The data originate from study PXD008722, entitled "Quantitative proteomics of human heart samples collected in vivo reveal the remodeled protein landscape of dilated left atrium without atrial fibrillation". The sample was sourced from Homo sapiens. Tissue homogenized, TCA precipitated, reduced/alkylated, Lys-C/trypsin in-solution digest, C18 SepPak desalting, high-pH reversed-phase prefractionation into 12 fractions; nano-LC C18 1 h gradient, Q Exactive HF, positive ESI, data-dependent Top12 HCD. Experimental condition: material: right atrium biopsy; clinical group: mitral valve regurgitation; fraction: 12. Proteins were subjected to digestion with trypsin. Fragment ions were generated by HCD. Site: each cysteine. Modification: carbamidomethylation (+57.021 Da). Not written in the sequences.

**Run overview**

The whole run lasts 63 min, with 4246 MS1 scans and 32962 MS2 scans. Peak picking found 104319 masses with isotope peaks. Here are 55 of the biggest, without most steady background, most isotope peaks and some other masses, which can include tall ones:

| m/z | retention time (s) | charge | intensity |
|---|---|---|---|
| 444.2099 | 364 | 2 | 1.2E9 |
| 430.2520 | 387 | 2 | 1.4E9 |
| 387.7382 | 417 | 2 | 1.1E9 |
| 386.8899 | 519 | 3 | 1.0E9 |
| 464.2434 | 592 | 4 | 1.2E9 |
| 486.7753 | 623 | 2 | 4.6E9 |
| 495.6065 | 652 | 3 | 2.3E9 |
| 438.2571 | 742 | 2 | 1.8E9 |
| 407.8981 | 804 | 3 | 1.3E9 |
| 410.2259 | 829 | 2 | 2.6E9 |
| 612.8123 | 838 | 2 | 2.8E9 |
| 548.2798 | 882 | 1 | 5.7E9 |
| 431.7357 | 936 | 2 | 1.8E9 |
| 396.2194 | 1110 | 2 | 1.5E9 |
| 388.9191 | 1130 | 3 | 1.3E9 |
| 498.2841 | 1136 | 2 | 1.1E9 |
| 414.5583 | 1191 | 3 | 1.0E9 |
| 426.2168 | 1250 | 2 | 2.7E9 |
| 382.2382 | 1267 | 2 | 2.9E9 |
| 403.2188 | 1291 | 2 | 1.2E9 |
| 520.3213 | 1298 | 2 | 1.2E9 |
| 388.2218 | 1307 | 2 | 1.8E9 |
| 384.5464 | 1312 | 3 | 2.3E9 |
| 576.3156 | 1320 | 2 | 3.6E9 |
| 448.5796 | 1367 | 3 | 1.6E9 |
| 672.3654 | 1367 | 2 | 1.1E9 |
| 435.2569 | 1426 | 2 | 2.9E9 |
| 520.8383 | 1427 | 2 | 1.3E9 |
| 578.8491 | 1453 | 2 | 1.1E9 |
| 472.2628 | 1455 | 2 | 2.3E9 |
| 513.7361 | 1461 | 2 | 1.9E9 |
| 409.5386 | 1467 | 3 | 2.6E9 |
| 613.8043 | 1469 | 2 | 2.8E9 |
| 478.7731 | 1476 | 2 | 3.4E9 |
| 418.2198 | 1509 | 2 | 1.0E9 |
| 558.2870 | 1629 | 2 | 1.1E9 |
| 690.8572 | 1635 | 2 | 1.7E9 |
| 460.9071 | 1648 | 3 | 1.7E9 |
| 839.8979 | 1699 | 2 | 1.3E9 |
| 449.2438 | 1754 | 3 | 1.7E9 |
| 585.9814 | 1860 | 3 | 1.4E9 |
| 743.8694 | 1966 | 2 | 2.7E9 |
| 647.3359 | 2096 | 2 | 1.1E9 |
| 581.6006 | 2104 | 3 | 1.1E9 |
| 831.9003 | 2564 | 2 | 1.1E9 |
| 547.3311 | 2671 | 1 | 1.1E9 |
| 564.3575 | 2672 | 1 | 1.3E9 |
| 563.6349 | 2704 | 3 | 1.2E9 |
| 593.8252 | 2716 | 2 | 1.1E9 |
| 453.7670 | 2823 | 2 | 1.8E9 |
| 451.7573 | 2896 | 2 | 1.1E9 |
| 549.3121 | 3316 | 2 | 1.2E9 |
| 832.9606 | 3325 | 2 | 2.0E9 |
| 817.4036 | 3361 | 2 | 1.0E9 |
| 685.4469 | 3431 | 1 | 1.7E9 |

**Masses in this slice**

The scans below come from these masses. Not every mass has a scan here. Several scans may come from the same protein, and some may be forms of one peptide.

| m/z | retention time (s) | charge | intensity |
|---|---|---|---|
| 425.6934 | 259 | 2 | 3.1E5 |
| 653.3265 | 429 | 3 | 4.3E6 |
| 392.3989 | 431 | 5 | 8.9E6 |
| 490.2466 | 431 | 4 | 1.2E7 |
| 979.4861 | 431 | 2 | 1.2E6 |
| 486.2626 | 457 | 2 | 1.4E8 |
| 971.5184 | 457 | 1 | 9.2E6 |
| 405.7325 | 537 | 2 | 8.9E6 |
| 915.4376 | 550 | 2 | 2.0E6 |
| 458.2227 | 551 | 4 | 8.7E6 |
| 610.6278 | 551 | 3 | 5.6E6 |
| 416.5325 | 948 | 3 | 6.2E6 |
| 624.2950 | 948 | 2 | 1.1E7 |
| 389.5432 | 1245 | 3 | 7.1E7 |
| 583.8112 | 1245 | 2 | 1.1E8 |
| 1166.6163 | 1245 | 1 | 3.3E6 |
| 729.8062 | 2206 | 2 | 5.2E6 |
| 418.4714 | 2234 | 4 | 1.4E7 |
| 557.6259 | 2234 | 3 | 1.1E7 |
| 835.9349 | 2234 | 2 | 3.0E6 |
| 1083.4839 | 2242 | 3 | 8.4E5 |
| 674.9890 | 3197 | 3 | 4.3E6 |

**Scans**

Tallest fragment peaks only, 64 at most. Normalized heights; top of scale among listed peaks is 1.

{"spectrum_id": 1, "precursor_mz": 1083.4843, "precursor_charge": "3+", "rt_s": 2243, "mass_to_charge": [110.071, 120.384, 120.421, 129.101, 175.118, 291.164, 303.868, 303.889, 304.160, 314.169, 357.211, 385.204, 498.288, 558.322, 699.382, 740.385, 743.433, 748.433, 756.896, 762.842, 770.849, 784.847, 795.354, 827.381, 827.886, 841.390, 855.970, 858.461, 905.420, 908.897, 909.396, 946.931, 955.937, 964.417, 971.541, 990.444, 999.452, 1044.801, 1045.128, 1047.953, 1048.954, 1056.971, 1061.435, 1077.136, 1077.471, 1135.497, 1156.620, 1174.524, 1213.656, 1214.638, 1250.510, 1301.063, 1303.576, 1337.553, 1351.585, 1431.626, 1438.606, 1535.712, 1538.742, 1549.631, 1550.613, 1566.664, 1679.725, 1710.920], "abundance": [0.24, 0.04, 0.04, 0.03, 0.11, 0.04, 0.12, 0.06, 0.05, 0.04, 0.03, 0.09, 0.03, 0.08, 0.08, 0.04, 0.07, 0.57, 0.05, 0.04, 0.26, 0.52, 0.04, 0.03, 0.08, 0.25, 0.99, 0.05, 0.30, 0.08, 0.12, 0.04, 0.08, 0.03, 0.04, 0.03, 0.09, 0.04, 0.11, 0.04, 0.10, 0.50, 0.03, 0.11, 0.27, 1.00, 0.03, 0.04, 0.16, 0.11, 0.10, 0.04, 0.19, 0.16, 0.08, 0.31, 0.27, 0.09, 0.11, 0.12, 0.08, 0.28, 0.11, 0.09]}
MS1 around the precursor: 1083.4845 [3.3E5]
Proposed peptide: DSSASVDNRELEQHIQTSDPENFQSEER with an M+1 precursor (confidence 99%)
Assigned peaks: {"1135.497": "y9", "784.847": "b14++", "1056.971": "b19++", "1431.626": "b13", "905.420": "b16++", "1566.664": "y13", "1438.606": "y12", "1077.471": "precursor-NH3+++", "841.390": "b15++", "110.071": "H immonium", "1303.576": "b12", "1337.553": "y11", "1549.631": "y13-NH3", "909.396": "y7", "1077.136": "precursor-H2O+++", "1045.128": "y27+++ isotope", "1679.725": "y14", "175.118": "y1", "1250.510": "y10", "999.452": "b18++", "908.897": "y15++", "955.937": "b17++", "304.160": "y2", "795.354": "y6", "946.931": "b17-H2O++", "1044.801": "y27+++", "1047.953": "b19-H2O++", "1174.524": "b11", "1061.435": "b10", "964.417": "y16-NH3++", "990.444": "b18-H2O++"}

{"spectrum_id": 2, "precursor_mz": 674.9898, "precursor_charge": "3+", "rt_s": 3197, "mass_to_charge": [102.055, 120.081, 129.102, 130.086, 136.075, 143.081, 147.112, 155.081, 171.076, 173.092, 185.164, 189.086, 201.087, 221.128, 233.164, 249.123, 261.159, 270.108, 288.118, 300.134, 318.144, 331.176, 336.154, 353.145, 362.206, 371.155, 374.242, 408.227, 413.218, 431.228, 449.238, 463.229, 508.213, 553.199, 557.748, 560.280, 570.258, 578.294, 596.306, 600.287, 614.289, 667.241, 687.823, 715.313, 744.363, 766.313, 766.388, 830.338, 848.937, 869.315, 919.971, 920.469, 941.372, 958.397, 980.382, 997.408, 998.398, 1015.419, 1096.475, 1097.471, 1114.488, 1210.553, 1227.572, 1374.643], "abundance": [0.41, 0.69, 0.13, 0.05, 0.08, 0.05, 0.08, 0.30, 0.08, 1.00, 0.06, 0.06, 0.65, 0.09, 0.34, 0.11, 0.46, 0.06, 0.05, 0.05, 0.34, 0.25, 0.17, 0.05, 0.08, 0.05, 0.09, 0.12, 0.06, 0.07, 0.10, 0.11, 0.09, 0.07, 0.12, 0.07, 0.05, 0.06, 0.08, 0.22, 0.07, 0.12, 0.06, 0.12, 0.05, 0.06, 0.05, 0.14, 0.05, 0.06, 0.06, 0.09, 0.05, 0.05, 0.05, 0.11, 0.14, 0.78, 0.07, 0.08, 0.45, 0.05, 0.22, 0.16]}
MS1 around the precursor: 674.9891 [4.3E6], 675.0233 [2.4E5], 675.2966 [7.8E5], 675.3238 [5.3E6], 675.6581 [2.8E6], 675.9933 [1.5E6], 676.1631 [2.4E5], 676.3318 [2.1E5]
Proposed peptide: AESTFLFLVGQDDHNW(ox)K (confidence 75%)
Assigned peaks: {"173.092": "a2", "1015.419": "y8", "120.081": "F immonium", "201.087": "b2", "261.159": "internal FL", "1114.488": "y9", "102.055": "E immonium", "233.164": "internal FL-CO", "318.144": "internal STF-H2O", "331.176": "y2-H2O", "1227.572": "y10", "600.287": "y4", "336.154": "internal STF", "1374.643": "y11", "998.398": "y8-NH3", "830.338": "y6", "129.102": "y1-H2O", "715.313": "y5", "408.227": "internal FLF", "557.748": "y9++", "249.123": "internal TF", "463.229": "y3", "997.408": "y8-H2O", "449.238": "internal STFL", "221.128": "internal TF-CO", "374.242": "internal LFL", "508.213": "y8++", "147.112": "y1", "171.076": "internal ST-H2O", "1097.471": "y9-H2O isotope", "362.206": "internal TFL", "1096.475": "y9-H2O", "614.289": "y10++", "270.108": "b3-H2O", "687.823": "y11++", "189.086": "internal ST", "1210.553": "y10-NH3", "941.372": "y7-NH3", "744.363": "y12++", "288.118": "b3", "371.155": "b4-H2O", "130.086": "y1-NH3", "958.397": "y7"}

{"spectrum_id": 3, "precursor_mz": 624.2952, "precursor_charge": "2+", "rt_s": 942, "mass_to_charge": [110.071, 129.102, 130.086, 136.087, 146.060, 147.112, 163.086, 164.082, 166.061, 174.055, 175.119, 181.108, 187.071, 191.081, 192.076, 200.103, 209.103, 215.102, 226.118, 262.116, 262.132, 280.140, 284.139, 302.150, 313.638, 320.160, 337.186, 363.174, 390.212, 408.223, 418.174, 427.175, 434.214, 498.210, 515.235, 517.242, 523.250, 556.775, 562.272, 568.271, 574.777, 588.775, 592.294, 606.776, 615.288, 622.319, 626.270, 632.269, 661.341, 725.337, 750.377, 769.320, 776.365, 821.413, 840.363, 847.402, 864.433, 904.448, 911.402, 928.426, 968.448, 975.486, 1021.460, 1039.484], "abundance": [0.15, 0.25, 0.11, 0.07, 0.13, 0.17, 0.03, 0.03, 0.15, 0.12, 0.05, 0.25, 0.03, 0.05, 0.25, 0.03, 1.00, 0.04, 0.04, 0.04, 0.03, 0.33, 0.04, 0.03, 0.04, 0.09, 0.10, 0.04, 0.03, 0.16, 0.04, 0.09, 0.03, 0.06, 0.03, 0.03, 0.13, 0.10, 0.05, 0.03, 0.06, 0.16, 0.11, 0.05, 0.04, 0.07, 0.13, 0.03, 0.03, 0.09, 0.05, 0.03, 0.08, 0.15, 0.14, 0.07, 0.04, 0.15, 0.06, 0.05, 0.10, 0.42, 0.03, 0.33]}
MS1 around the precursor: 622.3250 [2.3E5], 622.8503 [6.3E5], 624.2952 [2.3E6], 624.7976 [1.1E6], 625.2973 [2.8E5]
Proposed peptide: AHAM(ox)AQVDAW(kyn)K (confidence 90%)
Assigned peaks: {"209.103": "b2", "975.486": "y9-CH4SO", "280.140": "b3", "1039.484": "y9", "181.108": "a2", "129.102": "y1-H2O", "147.112": "y1", "588.775": "y10++", "408.223": "y3", "110.071": "H immonium", "821.413": "y7", "904.448": "y8-CH4SO", "840.363": "b8", "626.270": "b6", "523.250": "y4", "592.294": "precursor-CH4SO++", "130.086": "y1-NH3", "556.775": "y10-CH4SO++", "337.186": "y2", "968.448": "y8", "427.175": "b4", "725.337": "b7", "320.160": "y2-NH3", "776.365": "b8-CH4SO", "622.319": "y5", "847.402": "b9-CH4SO", "911.402": "b9", "498.210": "b5", "750.377": "y6", "562.272": "b6-CH4SO", "215.102": "internal VD", "313.638": "b6++", "418.174": "internal AM(ox)AQ", "363.174": "b7++", "262.116": "internal AW(kyn)", "615.288": "precursor-H2O++", "262.132": "b3-H2O", "661.341": "b7-CH4SO", "390.212": "y3-H2O", "200.103": "internal AQ", "434.214": "b5-CH4SO", "187.071": "internal DA"}

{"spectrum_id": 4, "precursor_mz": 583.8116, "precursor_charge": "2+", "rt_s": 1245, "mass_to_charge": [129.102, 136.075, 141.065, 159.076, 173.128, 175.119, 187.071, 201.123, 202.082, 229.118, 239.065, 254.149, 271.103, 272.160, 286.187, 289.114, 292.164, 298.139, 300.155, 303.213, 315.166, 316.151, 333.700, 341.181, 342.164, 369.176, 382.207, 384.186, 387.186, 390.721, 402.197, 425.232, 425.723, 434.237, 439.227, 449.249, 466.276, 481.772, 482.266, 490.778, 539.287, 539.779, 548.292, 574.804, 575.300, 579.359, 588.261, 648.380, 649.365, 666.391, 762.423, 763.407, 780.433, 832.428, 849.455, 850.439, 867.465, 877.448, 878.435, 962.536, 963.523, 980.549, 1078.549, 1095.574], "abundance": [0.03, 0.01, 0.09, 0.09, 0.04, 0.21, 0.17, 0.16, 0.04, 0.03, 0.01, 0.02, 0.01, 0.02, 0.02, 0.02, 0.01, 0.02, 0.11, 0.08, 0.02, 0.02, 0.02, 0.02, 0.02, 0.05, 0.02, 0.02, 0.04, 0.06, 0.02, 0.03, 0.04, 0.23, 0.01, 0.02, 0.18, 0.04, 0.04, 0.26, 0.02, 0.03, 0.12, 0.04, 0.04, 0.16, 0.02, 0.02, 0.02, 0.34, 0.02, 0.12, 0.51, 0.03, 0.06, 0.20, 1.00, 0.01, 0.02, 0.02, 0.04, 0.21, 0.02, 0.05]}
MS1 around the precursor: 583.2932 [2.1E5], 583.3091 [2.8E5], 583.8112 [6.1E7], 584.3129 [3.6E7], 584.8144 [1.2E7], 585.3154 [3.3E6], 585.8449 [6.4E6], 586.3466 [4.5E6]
Proposed peptide: ADLSNSLYKR (confidence 99%)
Assigned peaks: {"867.465": "y7", "780.433": "y6", "666.391": "y5", "490.778": "y8++", "434.237": "y7++", "980.549": "y8", "175.119": "y1", "850.439": "y7-NH3", "466.276": "y3", "187.071": "b2", "201.123": "internal LS", "579.359": "y4", "548.292": "y9++", "763.407": "y6-NH3", "300.155": "b3", "159.076": "a2", "303.213": "y2", "390.721": "y6++", "849.455": "y7-H2O", "369.176": "b4-H2O", "1095.574": "y9", "575.300": "precursor-NH3++", "963.523": "y8-NH3", "425.723": "y7-NH3++", "173.128": "internal LS-CO", "387.186": "b4", "574.804": "precursor-H2O++", "482.266": "y8-NH3++", "202.082": "internal SN", "481.772": "y8-H2O++", "229.118": "internal DL", "425.232": "y7-H2O++", "539.779": "y9-NH3++", "315.166": "internal LSN", "272.160": "a3", "298.139": "internal DLS-H2O", "449.249": "y3-NH3", "762.423": "y6-H2O", "333.700": "y5++", "286.187": "y2-NH3", "289.114": "internal SNS", "588.261": "b6", "316.151": "internal DLS", "648.380": "y5-H2O", "649.365": "y5-NH3", "1078.549": "y9-NH3", "962.536": "y8-H2O", "402.197": "internal LSNS", "382.207": "y6-NH3++", "539.287": "y9-H2O++", "136.075": "Y immonium", "292.164": "internal YK", "271.103": "internal SNS-H2O"}

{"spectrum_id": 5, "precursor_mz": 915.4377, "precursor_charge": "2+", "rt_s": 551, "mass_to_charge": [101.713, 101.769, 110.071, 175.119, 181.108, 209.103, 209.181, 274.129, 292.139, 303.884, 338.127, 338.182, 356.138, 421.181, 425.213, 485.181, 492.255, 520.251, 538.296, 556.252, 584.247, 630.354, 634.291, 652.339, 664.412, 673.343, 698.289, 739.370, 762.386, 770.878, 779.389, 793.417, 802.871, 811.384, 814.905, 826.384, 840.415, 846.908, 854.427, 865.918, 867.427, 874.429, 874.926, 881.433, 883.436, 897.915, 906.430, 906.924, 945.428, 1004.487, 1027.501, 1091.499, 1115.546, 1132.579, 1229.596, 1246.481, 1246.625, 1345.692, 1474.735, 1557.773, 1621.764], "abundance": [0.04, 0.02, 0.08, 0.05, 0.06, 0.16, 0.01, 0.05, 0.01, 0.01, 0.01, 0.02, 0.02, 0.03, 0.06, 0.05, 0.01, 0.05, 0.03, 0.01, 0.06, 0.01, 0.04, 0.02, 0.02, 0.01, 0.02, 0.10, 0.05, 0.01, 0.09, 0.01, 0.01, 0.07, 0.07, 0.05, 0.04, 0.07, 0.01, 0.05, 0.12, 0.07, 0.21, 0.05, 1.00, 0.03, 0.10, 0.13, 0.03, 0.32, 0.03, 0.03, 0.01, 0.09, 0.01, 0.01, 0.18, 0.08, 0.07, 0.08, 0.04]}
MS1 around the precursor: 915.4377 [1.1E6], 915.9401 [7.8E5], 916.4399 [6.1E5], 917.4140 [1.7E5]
Proposed peptide: HAM(ox)EVNKHQSNISYR (confidence 99%)
Assigned peaks: {"883.436": "precursor-CH4SO++", "1004.487": "y8", "1246.625": "y10", "209.103": "b2", "906.924": "precursor-NH3++", "867.427": "y7", "739.370": "y6", "906.430": "precursor-H2O++", "1132.579": "y9", "779.389": "y13-CH4SO++", "1345.692": "y11", "1557.773": "y13-CH4SO", "110.071": "H immonium", "814.905": "y14-CH4SO++", "811.384": "y13++", "1474.735": "y12", "846.908": "y14++", "584.247": "b5", "181.108": "a2", "425.213": "y3", "485.181": "b4", "520.251": "b5-CH4SO", "762.386": "b7-CH4SO", "826.384": "b7", "175.119": "y1", "1621.764": "y13", "634.291": "b6-CH4SO", "421.181": "b4-CH4SO", "1091.499": "b9", "945.428": "b8-H2O", "1027.501": "b9-CH4SO", "538.296": "y4", "338.182": "y2", "356.138": "b3", "698.289": "b6", "652.339": "y5", "556.252": "a5", "1229.596": "y10-NH3", "292.139": "b3-CH4SO", "338.127": "b3-H2O", "802.871": "y13-NH3++", "1115.546": "y9-NH3", "673.343": "y11++"}

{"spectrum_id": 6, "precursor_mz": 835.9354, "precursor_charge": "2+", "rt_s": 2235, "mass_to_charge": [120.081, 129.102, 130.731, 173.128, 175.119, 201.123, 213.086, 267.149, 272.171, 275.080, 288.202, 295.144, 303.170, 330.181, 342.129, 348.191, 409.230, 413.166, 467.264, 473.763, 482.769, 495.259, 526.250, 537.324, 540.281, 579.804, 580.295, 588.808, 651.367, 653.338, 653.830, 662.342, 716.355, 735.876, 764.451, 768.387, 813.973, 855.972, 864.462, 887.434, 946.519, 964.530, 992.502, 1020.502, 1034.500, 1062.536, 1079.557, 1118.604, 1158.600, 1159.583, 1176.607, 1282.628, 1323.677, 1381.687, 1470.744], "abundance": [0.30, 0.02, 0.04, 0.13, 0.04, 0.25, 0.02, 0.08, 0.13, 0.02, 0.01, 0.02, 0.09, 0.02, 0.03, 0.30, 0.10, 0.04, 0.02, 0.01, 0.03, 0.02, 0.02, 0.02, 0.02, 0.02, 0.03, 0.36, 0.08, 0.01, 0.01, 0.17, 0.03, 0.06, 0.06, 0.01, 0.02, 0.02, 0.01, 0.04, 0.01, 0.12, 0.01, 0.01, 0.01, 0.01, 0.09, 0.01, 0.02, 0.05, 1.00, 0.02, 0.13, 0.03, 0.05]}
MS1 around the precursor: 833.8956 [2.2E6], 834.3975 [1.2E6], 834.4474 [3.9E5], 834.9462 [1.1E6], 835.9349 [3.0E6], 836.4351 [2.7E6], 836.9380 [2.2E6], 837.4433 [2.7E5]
Proposed peptide: SLFFPDEAINKHPR (confidence 99%)
Assigned peaks: {"1176.607": "y10", "588.808": "y10++", "348.191": "b3", "120.081": "F immonium", "201.123": "b2", "662.342": "y11++", "1323.677": "y11", "272.171": "y2", "173.128": "a2", "964.530": "y8", "409.230": "y3", "1079.557": "y9", "267.149": "internal FF-CO", "651.367": "y5", "735.876": "y12++", "764.451": "y6", "1470.744": "y12", "1159.583": "y10-NH3", "413.166": "internal PDEA", "175.119": "y1", "482.769": "y8++", "342.129": "internal PDE", "1381.687": "b12-H2O", "580.295": "y10-NH3++", "537.324": "y4", "295.144": "internal FF", "540.281": "y9++", "467.264": "a4", "213.086": "internal PD", "1158.600": "y10-H2O", "330.181": "b3-H2O", "526.250": "internal PDEAI", "495.259": "b4", "579.804": "y10-H2O++", "473.763": "y8-H2O++", "653.830": "y11-NH3++", "992.502": "a9", "653.338": "y11-H2O++", "1062.536": "y9-NH3", "946.519": "y8-H2O", "1020.502": "b9"}

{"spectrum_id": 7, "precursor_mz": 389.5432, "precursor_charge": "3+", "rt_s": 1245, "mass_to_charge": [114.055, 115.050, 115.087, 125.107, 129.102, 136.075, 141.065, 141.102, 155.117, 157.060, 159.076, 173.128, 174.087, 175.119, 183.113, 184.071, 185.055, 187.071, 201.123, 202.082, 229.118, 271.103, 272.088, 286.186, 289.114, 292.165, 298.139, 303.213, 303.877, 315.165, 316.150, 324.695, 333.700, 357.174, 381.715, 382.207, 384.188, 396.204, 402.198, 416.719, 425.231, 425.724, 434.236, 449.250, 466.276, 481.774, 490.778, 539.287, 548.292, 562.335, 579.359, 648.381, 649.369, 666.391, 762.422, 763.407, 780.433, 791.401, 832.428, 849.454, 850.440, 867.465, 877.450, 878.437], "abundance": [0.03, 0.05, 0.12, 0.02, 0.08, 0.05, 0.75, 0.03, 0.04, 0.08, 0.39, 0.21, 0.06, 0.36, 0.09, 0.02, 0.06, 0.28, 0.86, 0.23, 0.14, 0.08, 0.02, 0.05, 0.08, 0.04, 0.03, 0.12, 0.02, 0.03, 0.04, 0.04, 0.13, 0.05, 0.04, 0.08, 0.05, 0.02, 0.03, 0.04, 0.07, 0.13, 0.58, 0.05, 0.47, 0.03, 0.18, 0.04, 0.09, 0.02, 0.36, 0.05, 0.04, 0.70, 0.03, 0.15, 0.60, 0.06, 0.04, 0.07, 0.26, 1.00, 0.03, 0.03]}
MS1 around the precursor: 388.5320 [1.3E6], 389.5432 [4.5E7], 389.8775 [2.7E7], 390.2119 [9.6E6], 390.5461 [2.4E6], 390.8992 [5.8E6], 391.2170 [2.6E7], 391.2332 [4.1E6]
The same neutral mass as scan 4, in a different charge state and at about the same time. Shared peaks include scan 4's y4, y5, y5++, y6, y7, y7++, y8++ and y9++.
Proposed peptide: ADLSNSLYKR (confidence 99%)
Assigned peaks: {"867.465": "y7", "201.123": "internal LS", "666.391": "y5", "780.433": "y6", "434.236": "y7++", "466.276": "y3", "159.076": "a2", "175.119": "y1", "579.359": "y4", "187.071": "b2", "850.440": "y7-NH3", "202.082": "internal SN", "173.128": "internal LS-CO", "490.778": "y8++", "763.407": "y6-NH3", "229.118": "internal DL", "333.700": "y5++", "425.724": "y7-NH3++", "303.213": "y2", "548.292": "y9++", "183.113": "internal LS-H2O", "271.103": "internal SNS-H2O", "382.207": "y6-NH3++", "289.114": "internal SNS", "849.454": "y7-H2O", "425.231": "y7-H2O++", "174.087": "internal SN-CO", "449.250": "y3-NH3", "286.186": "y2-NH3", "136.075": "Y immonium", "648.381": "y5-H2O", "539.287": "y9-H2O++", "324.695": "y5-H2O++", "316.150": "internal DLS", "381.715": "y6-H2O++", "649.369": "y5-NH3", "292.165": "internal YK", "481.774": "y8-H2O++", "762.422": "y6-H2O", "298.139": "internal DLS-H2O", "315.165": "internal LSN", "402.198": "internal LSNS", "184.071": "internal SN-H2O", "562.335": "y4-NH3"}

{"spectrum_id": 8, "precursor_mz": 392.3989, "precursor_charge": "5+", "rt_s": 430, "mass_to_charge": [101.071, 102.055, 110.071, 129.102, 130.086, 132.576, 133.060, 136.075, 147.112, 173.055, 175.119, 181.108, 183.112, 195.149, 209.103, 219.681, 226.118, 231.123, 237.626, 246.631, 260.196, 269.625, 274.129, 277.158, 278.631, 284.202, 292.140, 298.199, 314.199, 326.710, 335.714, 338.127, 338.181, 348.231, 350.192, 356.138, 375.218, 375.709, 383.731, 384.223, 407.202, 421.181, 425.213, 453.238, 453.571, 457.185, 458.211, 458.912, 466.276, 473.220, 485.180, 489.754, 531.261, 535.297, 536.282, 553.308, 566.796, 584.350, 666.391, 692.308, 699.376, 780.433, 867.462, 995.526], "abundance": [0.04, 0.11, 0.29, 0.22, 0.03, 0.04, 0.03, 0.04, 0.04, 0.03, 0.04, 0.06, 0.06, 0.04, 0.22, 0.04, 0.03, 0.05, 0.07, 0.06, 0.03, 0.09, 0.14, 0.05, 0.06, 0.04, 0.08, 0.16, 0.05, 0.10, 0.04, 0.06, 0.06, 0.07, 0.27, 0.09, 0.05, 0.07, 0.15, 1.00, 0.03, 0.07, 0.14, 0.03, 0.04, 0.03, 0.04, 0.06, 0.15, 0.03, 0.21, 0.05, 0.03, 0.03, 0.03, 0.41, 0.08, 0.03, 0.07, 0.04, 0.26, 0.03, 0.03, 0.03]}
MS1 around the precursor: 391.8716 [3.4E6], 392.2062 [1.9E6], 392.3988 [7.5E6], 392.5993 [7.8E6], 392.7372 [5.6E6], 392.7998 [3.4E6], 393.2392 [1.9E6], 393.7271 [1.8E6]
Relative to scan 5, the neutral mass is about 128.10 Da heavier. Shared peaks include that scan's b2, b3 and b4. Shifted by that mass: scan 5's y2 to 466.276 (y3 here), y3 to 553.308 (y4 here), y4 to 666.391 (y5 here), y5 to 780.433 (y6 here), y6 to 867.462 (y7 here).
Proposed peptide: HAM(ox)EVNKHQSNISYRK (confidence 99%)
Assigned peaks: {"553.308": "y4", "110.071": "H immonium", "209.103": "b2", "129.102": "y1-H2O", "485.180": "b4", "466.276": "y3", "102.055": "E immonium", "356.138": "b3", "292.140": "b3-CH4SO", "566.796": "y9++", "666.391": "y5", "421.181": "b4-CH4SO", "181.108": "a2", "458.912": "y11+++", "338.127": "b3-H2O", "489.754": "y8-NH3++", "277.158": "y4++", "136.075": "Y immonium", "101.071": "Q immonium", "147.112": "y1", "867.462": "y7", "536.282": "y4-NH3", "457.185": "a4", "473.220": "b8-H2O++", "995.526": "y8", "535.297": "y4-H2O", "780.433": "y6", "130.086": "y1-NH3", "407.202": "internal SYR"}

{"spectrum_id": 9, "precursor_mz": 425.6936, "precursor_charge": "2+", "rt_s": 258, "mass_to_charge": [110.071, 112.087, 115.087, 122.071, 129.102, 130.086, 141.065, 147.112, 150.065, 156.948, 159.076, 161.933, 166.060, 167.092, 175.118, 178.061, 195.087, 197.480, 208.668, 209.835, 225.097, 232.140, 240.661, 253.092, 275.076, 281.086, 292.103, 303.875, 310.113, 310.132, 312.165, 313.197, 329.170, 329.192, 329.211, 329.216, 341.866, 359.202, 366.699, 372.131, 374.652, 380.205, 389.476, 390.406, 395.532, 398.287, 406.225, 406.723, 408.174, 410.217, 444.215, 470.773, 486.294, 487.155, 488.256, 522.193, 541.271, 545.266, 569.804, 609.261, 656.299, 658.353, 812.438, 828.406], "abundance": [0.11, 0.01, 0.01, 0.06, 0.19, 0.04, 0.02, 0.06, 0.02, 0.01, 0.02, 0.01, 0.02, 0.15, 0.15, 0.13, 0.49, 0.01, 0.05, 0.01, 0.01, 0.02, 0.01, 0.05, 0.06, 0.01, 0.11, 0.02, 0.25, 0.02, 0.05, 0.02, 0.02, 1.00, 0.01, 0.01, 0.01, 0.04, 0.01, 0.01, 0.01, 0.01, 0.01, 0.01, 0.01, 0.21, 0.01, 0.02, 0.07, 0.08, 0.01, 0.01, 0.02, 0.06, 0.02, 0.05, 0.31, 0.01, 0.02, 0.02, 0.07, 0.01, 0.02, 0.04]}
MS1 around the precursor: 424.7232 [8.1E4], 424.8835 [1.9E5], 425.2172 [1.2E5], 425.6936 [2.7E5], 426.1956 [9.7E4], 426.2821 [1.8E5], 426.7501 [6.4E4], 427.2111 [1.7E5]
Proposed peptide: GHDPDPGR (confidence 99%)
Assigned peaks: {"329.192": "y3", "195.087": "b2", "541.271": "y5", "310.113": "b3", "175.118": "y1", "167.092": "a2", "110.071": "H immonium", "292.103": "b3-H2O", "656.299": "y6", "253.092": "internal HD", "312.165": "y3-NH3", "522.193": "b5", "232.140": "y2", "112.087": "R-NH3 immonium", "225.097": "internal HD-CO", "444.215": "y4"}

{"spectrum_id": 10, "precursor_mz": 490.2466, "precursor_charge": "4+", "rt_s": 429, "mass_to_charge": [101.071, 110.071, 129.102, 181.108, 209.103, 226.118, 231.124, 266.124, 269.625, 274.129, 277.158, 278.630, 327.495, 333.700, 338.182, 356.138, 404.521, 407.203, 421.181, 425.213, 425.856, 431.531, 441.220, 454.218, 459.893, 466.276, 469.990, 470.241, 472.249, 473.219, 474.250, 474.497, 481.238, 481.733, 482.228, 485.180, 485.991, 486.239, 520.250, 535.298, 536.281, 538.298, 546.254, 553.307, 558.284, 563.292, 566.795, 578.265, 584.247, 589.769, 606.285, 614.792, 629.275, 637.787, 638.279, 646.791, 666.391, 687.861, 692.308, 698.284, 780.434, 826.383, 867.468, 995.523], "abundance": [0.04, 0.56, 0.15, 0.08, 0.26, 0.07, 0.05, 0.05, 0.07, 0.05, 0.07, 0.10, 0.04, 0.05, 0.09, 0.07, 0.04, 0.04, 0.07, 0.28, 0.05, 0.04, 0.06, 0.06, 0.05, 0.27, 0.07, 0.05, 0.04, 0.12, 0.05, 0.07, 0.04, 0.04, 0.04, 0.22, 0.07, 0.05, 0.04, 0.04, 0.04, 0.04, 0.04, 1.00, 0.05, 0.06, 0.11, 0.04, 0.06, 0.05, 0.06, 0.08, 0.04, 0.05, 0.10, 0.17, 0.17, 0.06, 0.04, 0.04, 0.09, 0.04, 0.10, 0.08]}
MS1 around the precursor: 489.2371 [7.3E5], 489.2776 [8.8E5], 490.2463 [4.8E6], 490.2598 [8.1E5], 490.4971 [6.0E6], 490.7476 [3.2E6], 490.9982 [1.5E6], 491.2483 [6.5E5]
Same neutral mass as scan 8, in a different charge state and at about the same time. The peaks in common include scan 8's y3, y4, y4++, y5, y6, y7, y8 and y9++.
Proposed peptide: HAM(ox)EVNKHQSNISYRK (confidence 99%)
Assigned peaks: {"553.307": "y4", "110.071": "H immonium", "466.276": "y3", "209.103": "b2", "485.180": "b4", "646.791": "b11++", "666.391": "y5", "129.102": "y1-H2O", "473.219": "b8-H2O++", "566.795": "y9++", "638.279": "b11-NH3++", "867.468": "y7", "780.434": "y6", "181.108": "a2", "995.523": "y8", "277.158": "y4++", "474.497": "precursor-CH4SO++++ isotope", "356.138": "b3", "421.181": "b4-CH4SO", "485.991": "precursor-NH3++++", "584.247": "b5", "687.861": "y11++", "486.239": "precursor-NH3++++ isotope", "474.250": "precursor-CH4SO++++", "266.124": "internal HQ", "589.769": "b10++", "637.787": "b11-H2O++", "558.284": "y9-NH3++", "333.700": "y5++", "407.203": "internal SYR", "546.254": "b9++", "431.531": "b11+++", "101.071": "Q immonium", "535.298": "y4-H2O", "698.284": "b6", "482.228": "b8++", "520.250": "b5-CH4SO", "826.383": "b7", "536.281": "y4-NH3"}

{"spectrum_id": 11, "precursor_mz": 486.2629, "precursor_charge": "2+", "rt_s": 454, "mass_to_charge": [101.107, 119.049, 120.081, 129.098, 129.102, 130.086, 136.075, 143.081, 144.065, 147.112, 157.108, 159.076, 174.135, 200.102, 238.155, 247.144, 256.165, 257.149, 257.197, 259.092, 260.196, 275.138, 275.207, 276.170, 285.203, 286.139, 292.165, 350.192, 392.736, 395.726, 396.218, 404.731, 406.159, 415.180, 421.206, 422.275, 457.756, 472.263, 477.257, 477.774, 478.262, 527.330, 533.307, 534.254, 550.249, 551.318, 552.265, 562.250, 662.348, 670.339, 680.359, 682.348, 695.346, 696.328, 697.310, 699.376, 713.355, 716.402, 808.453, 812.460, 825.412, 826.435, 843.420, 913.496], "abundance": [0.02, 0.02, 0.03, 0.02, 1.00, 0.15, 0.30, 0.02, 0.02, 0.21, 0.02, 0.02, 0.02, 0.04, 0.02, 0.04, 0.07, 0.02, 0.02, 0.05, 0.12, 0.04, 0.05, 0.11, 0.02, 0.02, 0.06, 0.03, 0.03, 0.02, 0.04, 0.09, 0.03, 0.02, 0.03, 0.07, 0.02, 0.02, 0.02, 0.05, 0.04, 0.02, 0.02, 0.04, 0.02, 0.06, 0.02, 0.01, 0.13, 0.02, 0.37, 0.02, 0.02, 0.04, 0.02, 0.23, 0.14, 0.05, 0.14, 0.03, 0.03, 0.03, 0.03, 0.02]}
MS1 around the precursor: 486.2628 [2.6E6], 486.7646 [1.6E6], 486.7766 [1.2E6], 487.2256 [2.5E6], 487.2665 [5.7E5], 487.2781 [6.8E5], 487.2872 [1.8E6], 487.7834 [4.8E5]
Proposed peptide: YKEEFKK (confidence 99%)
Assigned peaks: {"129.102": "y1-H2O", "680.359": "y5", "136.075": "Y immonium", "147.112": "y1", "130.086": "y1-NH3", "808.453": "y6", "662.348": "y5-H2O", "276.170": "internal FK", "404.731": "y6++", "422.275": "y3", "292.165": "b2", "551.318": "y4", "275.207": "y2", "259.092": "internal EE", "534.254": "internal KEEF", "396.218": "y6-NH3++", "275.138": "b2-NH3", "825.412": "b6", "120.081": "F immonium", "421.206": "b3", "406.159": "internal EEF", "477.257": "precursor-H2O++", "101.107": "K immonium", "257.197": "y2-H2O", "697.310": "b5", "395.726": "y6-H2O++", "533.307": "y4-H2O", "550.249": "b4"}

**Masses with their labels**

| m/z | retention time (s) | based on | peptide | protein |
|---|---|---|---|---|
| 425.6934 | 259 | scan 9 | GHDPDPGR | ACOT1 (or a close relative) |
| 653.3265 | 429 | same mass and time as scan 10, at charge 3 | HAM(ox)EVNKHQSNISYRK | NEBL |
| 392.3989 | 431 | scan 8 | HAM(ox)EVNKHQSNISYRK | NEBL |
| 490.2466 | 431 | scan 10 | HAM(ox)EVNKHQSNISYRK | NEBL |
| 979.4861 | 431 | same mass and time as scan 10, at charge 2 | HAM(ox)EVNKHQSNISYRK | NEBL |
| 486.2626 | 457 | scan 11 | YKEEFKK | NEBL |
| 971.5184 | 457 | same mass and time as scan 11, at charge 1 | YKEEFKK | NEBL |
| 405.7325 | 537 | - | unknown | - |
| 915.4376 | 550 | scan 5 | HAM(ox)EVNKHQSNISYR | NEBL |
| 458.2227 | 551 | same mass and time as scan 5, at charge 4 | HAM(ox)EVNKHQSNISYR | NEBL |
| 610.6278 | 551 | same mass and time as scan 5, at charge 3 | HAM(ox)EVNKHQSNISYR | NEBL |
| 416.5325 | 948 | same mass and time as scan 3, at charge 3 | AHAM(ox)AQVDAW(kyn)K | ACOT1 (or a close relative) |
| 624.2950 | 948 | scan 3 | AHAM(ox)AQVDAW(kyn)K | ACOT1 (or a close relative) |
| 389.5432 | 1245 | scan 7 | ADLSNSLYKR | NEBL |
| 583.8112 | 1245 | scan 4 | ADLSNSLYKR | NEBL |
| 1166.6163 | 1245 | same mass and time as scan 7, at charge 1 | ADLSNSLYKR | NEBL |
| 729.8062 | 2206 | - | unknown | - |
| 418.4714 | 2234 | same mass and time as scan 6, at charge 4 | SLFFPDEAINKHPR | GCLC |
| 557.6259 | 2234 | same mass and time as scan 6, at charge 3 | SLFFPDEAINKHPR | GCLC |
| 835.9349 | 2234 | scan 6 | SLFFPDEAINKHPR | GCLC |
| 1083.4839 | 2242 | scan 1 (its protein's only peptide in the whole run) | DSSASVDNRELEQHIQTSDPENFQSEER with an M+1 precursor | USP47 (rests on one peptide) |
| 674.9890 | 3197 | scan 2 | AESTFLFLVGQDDHNW(ox)K (uncertain) | ACOT1 (or a close relative), if the peptide is right |

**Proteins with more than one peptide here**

- Scans 3 and 9: 2 peptides of Acyl-coenzyme A thioesterase 1 (ACOT1, Q86TX2). These scans cover residues 111-118 and 390-400 of its 421 residues. Each could also come from a close relative. Scan 2 may belong here too.
- Scans 4, 5, 7, 8, 10 and 11: 4 peptides of Nebulette (NEBL, O76041). These scans cover residues 54-60, 95-104 and 150-165 of its 1014 residues.